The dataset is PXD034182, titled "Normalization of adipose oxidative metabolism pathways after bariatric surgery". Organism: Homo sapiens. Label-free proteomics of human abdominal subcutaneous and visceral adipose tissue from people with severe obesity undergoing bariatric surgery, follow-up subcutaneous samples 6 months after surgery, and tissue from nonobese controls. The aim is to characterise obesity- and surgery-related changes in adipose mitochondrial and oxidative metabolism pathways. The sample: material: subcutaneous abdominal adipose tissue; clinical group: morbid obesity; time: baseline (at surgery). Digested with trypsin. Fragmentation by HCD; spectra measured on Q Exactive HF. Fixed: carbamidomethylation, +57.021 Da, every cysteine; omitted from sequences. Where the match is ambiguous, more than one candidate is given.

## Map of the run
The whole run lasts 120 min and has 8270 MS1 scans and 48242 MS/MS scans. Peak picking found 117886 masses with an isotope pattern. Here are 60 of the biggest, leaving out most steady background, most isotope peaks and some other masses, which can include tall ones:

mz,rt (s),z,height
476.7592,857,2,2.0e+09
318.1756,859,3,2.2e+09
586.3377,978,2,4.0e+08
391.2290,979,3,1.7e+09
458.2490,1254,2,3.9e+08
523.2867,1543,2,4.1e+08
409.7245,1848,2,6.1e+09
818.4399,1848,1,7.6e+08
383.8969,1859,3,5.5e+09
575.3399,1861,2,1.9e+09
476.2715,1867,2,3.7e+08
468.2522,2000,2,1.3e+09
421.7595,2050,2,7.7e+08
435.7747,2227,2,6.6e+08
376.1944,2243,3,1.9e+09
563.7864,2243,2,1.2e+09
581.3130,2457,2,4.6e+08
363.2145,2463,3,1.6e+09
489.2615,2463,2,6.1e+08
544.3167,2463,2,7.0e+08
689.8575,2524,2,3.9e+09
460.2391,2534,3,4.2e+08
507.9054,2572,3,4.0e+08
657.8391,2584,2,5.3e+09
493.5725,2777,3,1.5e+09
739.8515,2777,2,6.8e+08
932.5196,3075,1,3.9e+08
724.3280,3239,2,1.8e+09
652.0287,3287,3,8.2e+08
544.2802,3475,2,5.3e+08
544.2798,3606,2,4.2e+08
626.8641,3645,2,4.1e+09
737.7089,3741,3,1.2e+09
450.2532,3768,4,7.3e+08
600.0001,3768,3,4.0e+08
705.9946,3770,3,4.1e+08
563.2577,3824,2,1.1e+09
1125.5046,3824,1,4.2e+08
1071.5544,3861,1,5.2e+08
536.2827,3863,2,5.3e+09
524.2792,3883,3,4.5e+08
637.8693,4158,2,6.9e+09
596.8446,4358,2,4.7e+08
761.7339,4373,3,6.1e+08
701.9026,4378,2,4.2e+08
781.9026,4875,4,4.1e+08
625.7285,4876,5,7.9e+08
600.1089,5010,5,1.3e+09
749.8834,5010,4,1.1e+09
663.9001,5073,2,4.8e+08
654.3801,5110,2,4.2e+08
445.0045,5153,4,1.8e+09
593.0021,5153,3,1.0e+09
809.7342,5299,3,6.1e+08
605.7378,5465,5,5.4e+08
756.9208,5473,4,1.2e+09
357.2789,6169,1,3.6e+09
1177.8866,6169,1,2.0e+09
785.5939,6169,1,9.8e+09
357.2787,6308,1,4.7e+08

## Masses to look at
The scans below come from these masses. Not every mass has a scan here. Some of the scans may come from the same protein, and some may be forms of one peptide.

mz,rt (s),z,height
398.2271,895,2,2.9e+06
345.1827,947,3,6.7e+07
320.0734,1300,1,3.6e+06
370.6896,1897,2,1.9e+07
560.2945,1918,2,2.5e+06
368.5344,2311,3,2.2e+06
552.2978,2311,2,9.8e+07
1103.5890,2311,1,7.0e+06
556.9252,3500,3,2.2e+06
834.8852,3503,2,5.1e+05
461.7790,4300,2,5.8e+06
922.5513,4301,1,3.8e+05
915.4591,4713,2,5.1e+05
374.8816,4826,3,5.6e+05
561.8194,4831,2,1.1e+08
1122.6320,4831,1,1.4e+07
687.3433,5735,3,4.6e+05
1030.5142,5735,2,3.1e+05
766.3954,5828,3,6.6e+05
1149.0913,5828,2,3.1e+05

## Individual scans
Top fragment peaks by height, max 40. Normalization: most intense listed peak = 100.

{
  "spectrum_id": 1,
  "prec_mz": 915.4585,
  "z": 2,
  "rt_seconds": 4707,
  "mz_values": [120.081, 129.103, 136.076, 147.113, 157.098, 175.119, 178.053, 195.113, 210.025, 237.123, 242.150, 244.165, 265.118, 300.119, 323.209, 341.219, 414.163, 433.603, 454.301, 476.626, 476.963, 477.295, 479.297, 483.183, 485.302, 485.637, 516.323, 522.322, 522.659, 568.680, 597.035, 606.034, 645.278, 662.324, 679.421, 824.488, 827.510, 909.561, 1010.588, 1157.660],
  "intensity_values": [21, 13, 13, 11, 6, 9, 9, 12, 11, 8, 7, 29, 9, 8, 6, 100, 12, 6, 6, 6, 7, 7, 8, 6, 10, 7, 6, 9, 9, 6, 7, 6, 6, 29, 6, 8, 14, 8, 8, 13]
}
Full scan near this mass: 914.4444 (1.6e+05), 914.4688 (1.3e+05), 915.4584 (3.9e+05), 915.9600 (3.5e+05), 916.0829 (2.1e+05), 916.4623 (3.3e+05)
Assigned peaks:
ion	m/z
y1	147.113
y2	244.165
y3	341.219
y4	454.301
y7	824.488
y9	1010.588
y10	1157.660
b3	300.119
b4	414.163
y1-H2O	129.103
y3-H2O	323.209
a2	157.098
internal PP	195.113
internal LQ	242.150
immonium F	120.081
Best match: PSDNCVFSVELQLPPK 0.99
Source protein: Amine oxidase [copper-containing] 3 (AOC3, Q16853)

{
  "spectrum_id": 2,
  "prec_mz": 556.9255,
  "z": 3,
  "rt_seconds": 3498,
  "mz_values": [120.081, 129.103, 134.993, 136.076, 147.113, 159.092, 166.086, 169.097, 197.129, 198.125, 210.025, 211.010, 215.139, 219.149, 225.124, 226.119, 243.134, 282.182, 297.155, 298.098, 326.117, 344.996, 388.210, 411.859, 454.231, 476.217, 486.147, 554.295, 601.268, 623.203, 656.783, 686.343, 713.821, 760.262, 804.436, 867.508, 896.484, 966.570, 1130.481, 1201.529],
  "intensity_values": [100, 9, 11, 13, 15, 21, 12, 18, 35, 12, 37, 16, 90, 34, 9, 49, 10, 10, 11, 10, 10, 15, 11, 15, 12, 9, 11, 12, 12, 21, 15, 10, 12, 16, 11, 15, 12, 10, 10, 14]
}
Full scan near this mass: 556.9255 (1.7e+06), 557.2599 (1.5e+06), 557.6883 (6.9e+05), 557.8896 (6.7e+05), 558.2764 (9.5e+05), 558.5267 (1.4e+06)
Assigned peaks:
ion	m/z
y1	166.086
y2	326.117
y3	486.147
y4	623.203
y5	760.262
y9	1130.481
y10	1201.529
y10 2+	601.268
y12 2+	713.821
y12 3+	476.217
b2	243.134
y11-NH3 2+	656.783
b2-H2O	225.124
a2	215.139
internal PQ-CO	198.125
internal PQ	226.119
internal PQA	297.155
internal HC	298.098
internal LHH	388.210
internal PQASGL	554.295
immonium F	120.081
Best match: ELPQASGLLHHCCF 0.99
Source protein: Amine oxidase [copper-containing] 3 (AOC3, Q16853)

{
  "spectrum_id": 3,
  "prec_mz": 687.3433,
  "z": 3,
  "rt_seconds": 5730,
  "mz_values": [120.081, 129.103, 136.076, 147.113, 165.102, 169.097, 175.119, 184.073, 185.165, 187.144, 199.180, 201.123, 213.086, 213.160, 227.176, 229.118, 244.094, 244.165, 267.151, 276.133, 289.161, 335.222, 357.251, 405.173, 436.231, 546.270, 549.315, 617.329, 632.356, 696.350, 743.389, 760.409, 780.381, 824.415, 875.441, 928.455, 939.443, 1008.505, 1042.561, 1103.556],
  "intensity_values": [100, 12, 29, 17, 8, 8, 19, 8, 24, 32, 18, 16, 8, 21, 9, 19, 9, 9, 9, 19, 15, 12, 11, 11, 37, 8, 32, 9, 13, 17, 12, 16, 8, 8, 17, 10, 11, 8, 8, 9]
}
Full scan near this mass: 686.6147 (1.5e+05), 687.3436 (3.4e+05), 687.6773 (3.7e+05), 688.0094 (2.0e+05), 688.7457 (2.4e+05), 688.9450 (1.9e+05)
Assigned peaks:
ion	m/z
y1	175.119
y2	289.161
y3	436.231
y4	549.315
y5	696.350
y6	824.415
y7	939.443
b2	213.160
b5	617.329
b8	1008.505
y5-CH4SO	632.356
y6-CH4SO	760.409
y7-CH4SO	875.441
y9-CH4SO	1103.556
a2	185.165
internal LD-CO	201.123
internal LD	229.118
internal DQ	244.094
internal FQ	276.133
immonium F	120.081
immonium Y	136.076
Best match: VLFQEYLDIDQM(+15.99)IFNR 0.99
Source protein: Amine oxidase [copper-containing] 3 (AOC3, Q16853)

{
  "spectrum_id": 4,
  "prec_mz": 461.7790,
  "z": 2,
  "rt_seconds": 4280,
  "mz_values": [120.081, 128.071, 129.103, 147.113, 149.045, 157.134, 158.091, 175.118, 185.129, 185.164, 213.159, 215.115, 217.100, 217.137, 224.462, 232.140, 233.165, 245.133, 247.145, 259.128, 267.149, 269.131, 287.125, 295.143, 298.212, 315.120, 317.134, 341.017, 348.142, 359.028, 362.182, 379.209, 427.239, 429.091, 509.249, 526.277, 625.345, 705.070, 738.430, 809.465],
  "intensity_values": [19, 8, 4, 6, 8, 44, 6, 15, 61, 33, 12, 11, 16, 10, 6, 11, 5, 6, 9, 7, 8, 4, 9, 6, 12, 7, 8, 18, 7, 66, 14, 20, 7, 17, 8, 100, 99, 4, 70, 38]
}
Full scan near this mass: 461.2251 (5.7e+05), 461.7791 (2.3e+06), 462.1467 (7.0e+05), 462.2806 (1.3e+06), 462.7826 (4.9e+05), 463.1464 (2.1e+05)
Assigned peaks:
ion	m/z
y1	175.118
y2	232.140
y3	379.209
y4	526.277
y5	625.345
y6	738.430
y7	809.465
b2	185.129
b3	298.212
y1-NH3	158.091
y2-NH3	215.115
y3-NH3	362.182
y4-NH3	509.249
a2	157.134
internal IV-CO	185.164
internal IV	213.159
internal VF	247.145
internal FF-CO	267.149
internal FF	295.143
immonium F	120.081
Best match: LAIVFFGR 0.99
Source protein: Amine oxidase [copper-containing] 3 (AOC3, Q16853)

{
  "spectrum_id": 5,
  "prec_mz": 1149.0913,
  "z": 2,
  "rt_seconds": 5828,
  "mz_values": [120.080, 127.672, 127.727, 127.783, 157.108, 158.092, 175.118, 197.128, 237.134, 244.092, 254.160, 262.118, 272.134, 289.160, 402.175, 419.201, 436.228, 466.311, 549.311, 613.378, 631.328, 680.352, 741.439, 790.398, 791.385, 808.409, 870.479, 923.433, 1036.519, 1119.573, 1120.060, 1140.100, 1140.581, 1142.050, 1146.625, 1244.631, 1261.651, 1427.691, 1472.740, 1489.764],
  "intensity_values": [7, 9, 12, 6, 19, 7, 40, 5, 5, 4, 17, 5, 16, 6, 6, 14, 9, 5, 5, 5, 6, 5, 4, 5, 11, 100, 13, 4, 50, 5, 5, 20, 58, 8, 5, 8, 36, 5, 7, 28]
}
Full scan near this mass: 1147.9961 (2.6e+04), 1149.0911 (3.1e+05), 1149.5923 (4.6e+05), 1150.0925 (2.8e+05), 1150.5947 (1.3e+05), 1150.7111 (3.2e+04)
Against scan 3, the neutral mass is about 237.16 Da heavier. Shared peaks include scan 3's y1, y2, y3 and y4.
Assigned peaks:
ion	m/z
y1	175.118
y2	289.160
y3	436.228
y4	549.311
y5	680.352
y6	808.409
y7	923.433
y8	1036.519
y11	1427.691
b2	254.160
b4	466.311
b5	613.378
b6	741.439
b7	870.479
b9	1146.625
b10	1261.651
b10 2+	631.328
b12	1489.764
y1-H2O	157.108
y1-NH3	158.092
y2-NH3	272.134
y3-NH3	419.201
y6-NH3	791.385
b2-NH3	237.134
b10-NH3	1244.631
b12-NH3	1472.740
parent-NH3 2+	1140.581
internal PV	197.128
internal DQ	244.092
internal FN	262.118
immonium F	120.080
Best match: RPVLFQEYLDIDQMIFNR 0.99
Source protein: Amine oxidase [copper-containing] 3 (AOC3, Q16853)

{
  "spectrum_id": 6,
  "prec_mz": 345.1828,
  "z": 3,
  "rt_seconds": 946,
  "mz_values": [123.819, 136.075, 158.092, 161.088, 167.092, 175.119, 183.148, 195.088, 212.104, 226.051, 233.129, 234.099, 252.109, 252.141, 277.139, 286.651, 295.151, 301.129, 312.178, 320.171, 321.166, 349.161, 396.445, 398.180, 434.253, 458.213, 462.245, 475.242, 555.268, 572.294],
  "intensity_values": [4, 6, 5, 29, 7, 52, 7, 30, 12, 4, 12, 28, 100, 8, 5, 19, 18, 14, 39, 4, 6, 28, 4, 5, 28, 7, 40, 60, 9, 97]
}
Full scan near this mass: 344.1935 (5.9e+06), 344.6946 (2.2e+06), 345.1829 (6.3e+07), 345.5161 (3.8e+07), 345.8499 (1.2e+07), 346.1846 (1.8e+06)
Assigned peaks:
ion	m/z
y1	175.119
y2	312.178
y3	475.242
y4	572.294
y4 2+	286.651
b2	195.088
b3	252.109
b4	349.161
b5	462.245
y1-NH3	158.092
y2-NH3	295.151
y3-NH3	458.213
y4-NH3	555.268
b3-H2O	234.099
a2	167.092
a4	321.166
a5	434.253
internal GGP	212.104
internal YH	301.129
internal PYH	398.180
immonium Y	136.075
Best match: HGGPLPYHR 0.99
Source protein: Amine oxidase [copper-containing] 3 (AOC3, Q16853) (or a close relative)

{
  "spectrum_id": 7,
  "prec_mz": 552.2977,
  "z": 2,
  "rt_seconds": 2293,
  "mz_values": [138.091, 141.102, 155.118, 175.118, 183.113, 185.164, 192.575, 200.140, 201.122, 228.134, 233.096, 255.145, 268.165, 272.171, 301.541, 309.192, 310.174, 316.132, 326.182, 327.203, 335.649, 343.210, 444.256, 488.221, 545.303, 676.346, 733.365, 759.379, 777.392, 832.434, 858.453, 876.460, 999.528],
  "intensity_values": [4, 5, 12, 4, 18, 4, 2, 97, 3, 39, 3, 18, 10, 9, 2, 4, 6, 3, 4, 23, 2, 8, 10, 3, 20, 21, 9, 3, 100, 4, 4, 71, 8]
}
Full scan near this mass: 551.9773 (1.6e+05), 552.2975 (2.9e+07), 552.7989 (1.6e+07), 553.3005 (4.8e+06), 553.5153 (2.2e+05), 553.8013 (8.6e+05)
Assigned peaks:
ion	m/z
y1	175.118
y2	272.171
y3	343.210
y4	444.256
y5	545.303
y6	676.346
y7	777.392
y8	876.460
b2	228.134
b3	327.203
y2-NH3	255.145
y3-NH3	326.182
y7-H2O	759.379
y8-H2O	858.453
b3-H2O	309.192
b3-NH3	310.174
a2	200.140
internal VT-H2O	183.113
internal VT	201.122
internal TM	233.096
Best match: NLVTMTTAPR 0.99
Source protein: Amine oxidase [copper-containing] 3 (AOC3, Q16853)

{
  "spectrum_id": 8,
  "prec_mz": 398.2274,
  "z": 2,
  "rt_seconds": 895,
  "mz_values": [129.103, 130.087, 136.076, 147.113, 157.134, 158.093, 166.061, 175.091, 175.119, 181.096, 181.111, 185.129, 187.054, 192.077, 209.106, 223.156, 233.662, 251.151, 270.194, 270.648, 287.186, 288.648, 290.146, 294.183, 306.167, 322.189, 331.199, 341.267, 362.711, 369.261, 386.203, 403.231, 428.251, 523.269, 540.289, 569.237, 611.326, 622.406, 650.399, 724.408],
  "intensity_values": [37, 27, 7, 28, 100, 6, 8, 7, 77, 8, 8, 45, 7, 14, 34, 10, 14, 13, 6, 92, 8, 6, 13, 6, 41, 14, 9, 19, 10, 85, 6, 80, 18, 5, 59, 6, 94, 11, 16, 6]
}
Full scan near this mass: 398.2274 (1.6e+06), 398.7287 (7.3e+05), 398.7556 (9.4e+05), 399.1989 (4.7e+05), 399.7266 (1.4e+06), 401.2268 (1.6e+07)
Assigned peaks:
ion	m/z
y1	175.119
y2	290.146
y3	403.231
y4	540.289
y4 2+	270.648
y5	611.326
y5 2+	306.167
y6	724.408
y6 2+	362.711
b2	185.129
y1-NH3	158.093
y3-NH3	386.203
a2	157.134
internal AH-CO	181.111
internal AH	209.106
internal HL-CO	223.156
internal HL	251.151
internal LAH	322.189
Best match: ALAHLDR 0.99
Source protein: Amine oxidase [copper-containing] 3 (AOC3, Q16853) (or a close relative)

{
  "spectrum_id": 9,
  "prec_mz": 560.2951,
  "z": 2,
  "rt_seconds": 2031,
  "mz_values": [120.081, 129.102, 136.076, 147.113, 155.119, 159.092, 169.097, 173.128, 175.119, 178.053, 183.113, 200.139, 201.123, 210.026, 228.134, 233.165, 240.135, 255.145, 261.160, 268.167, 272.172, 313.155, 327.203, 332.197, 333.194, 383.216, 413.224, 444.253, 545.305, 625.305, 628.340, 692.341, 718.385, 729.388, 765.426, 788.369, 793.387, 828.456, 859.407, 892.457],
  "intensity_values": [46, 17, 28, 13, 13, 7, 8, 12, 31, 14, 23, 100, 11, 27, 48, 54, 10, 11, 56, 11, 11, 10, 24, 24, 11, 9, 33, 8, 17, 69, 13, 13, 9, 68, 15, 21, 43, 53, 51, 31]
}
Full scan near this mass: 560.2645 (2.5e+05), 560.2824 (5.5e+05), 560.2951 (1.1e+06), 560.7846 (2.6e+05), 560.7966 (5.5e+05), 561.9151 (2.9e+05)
Against scan 7, the neutral mass is about 15.99 Da heavier. Shared peaks include that scan's b2, b3, y1, y2, y4 and y5. Moved by the same mass: scan 7's y6 to 692.341, y7 to 793.387, y8 to 892.457.
Assigned peaks:
ion	m/z
y1	175.119
y2	272.172
y4	444.253
y5	545.305
y6	692.341
y7	793.387
y8	892.457
b2	228.134
b3	327.203
y2-NH3	255.145
y6-CH4SO	628.340
y7-CH4SO	729.388
y8-CH4SO	828.456
a2	200.139
Best match: NLVTM(+15.99)TTAPR 0.99
Source protein: Amine oxidase [copper-containing] 3 (AOC3, Q16853)
Likely also present: LFAYPDTHR (2+), giving b2 261.160, b3 332.197, y3 413.224, y5 625.305, y6 788.369, y7 859.407

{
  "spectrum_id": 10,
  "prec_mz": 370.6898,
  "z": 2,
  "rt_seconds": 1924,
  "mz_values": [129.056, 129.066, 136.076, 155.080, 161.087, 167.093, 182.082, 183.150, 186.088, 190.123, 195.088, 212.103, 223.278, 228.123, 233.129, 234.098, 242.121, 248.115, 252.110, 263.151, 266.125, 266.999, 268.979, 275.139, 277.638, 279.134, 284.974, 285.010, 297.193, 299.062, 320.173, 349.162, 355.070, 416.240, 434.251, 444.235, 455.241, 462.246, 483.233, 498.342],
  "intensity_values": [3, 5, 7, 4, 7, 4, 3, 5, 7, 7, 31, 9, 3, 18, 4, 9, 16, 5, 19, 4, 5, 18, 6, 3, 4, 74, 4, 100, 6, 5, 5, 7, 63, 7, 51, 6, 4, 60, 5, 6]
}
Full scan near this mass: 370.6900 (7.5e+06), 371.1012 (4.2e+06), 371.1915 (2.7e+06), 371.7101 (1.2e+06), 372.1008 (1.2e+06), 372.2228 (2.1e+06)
Compared with scan 6, this peptide measures about 293.16 Da lighter. The peaks in common include that scan's b2, b3, b4 and b5. Shifted by that mass: that scan's y3 to 182.082 (y1 here), y4 to 279.134 (y2 here).
Assigned peaks:
ion	m/z
y1	182.082
y2	279.134
b2	195.088
b3	252.110
b4	349.162
b5	462.246
b3-H2O	234.098
b5-H2O	444.235
a2	167.093
a5	434.251
internal GGP	212.103
immonium Y	136.076
Best match: HGGPLPY 0.95
Source protein: Amine oxidase [copper-containing] 3 (AOC3, Q16853) (or a close relative)

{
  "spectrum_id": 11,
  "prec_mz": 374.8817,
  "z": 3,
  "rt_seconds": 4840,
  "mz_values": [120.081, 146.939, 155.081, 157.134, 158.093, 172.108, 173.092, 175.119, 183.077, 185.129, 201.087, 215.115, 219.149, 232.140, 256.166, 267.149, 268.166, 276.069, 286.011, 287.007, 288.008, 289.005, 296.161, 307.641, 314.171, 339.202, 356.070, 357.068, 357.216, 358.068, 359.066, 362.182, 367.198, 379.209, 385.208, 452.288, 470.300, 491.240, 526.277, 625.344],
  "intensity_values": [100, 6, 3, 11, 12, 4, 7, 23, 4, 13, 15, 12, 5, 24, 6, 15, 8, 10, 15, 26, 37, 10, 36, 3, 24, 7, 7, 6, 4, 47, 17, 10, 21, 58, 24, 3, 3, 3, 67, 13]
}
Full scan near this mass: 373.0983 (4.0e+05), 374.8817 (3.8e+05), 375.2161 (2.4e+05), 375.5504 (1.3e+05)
Against scan 4, this peptide measures about 200.08 Da heavier. Shared peaks include that scan's y1, y2, y3, y4 and y5. Moved by the same mass: that scan's b2 to 385.208 (b4 here).
Assigned peaks:
ion	m/z
y1	175.119
y2	232.140
y3	379.209
y4	526.277
y5	625.344
b2	201.087
b3	314.171
b4	385.208
y1-NH3	158.093
y2-NH3	215.115
y3-NH3	362.182
b2-H2O	183.077
b3-H2O	296.161
b4-H2O	367.198
a2	173.092
a4	357.216
internal AL-CO	157.134
internal AL	185.129
internal ALA	256.166
immonium F	120.081
Best match: EALAIVFFGR 0.99
Source protein: Amine oxidase [copper-containing] 3 (AOC3, Q16853)

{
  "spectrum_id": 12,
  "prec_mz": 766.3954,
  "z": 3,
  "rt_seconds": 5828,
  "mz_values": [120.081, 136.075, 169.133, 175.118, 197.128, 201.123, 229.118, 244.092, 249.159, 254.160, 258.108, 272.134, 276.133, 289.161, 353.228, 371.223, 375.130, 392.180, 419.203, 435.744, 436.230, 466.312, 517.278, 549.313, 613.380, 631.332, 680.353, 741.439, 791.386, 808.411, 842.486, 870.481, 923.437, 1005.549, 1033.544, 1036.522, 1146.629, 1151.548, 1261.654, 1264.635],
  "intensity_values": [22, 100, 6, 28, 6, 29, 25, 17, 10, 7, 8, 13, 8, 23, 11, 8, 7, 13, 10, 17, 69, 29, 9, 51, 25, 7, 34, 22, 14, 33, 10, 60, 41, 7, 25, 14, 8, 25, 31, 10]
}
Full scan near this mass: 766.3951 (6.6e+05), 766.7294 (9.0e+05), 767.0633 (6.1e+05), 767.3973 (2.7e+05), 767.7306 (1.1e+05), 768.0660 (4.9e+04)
Same neutral mass as scan 5, at another charge and at about the same time. The peaks in common include scan 5's y1, y2, y3, y4, y5, y6, y7 and y8.
Assigned peaks:
ion	m/z
y1	175.118
y2	289.161
y3	436.230
y4	549.313
y5	680.353
y6	808.411
y7	923.437
y8	1036.522
y9	1151.548
y10	1264.635
b2	254.160
b3	353.228
b4	466.312
b5	613.380
b6	741.439
b6 2+	371.223
b7	870.481
b7 2+	435.744
b8	1033.544
b8 2+	517.278
b9	1146.629
b10	1261.654
b10 2+	631.332
y2-NH3	272.134
y3-NH3	419.203
y6-NH3	791.386
a7	842.486
a8	1005.549
internal PV-CO	169.133
internal PV	197.128
internal LD-CO	201.123
internal LD	229.118
internal DQ	244.092
internal QE	258.108
internal FQ	276.133
internal DQM	375.130
internal YLD	392.180
immonium F	120.081
immonium Y	136.075
Best match: RPVLFQEYLDIDQMIFNR 0.99
Source protein: Amine oxidase [copper-containing] 3 (AOC3, Q16853)

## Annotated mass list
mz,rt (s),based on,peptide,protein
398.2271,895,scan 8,ALAHLDR,AOC3 (or a close relative)
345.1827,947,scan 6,HGGPLPYHR,AOC3 (or a close relative)
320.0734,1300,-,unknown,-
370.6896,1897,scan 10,HGGPLPY,AOC3 (or a close relative)
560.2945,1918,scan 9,NLVTM(+15.99)TTAPR,AOC3
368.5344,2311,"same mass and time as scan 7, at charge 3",NLVTMTTAPR,AOC3
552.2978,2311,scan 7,NLVTMTTAPR,AOC3
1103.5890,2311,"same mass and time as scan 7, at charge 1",NLVTMTTAPR,AOC3
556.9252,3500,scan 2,ELPQASGLLHHCCF,AOC3
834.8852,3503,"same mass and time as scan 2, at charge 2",ELPQASGLLHHCCF,AOC3
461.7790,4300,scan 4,LAIVFFGR,AOC3
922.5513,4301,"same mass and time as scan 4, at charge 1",LAIVFFGR,AOC3
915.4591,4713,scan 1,PSDNCVFSVELQLPPK,AOC3
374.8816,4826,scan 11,EALAIVFFGR,AOC3
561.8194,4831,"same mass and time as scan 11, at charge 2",EALAIVFFGR,AOC3
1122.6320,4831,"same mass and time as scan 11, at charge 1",EALAIVFFGR,AOC3
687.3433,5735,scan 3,VLFQEYLDIDQM(+15.99)IFNR,AOC3
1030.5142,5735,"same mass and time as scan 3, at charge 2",VLFQEYLDIDQM(+15.99)IFNR,AOC3
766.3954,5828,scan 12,RPVLFQEYLDIDQMIFNR,AOC3
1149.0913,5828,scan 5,RPVLFQEYLDIDQMIFNR,AOC3

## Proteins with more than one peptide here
- Scans 1, 2, 3, 4, 5, 6, 7, 8, 9, 10, 11 and 12: 10 peptides of Amine oxidase [copper-containing] 3 (AOC3, Q16853). These scans cover residues 91-106, 109-115, 123-132, 160-200 and 207-216 of its 763 residues. 3 of the peptides could also come from a close relative.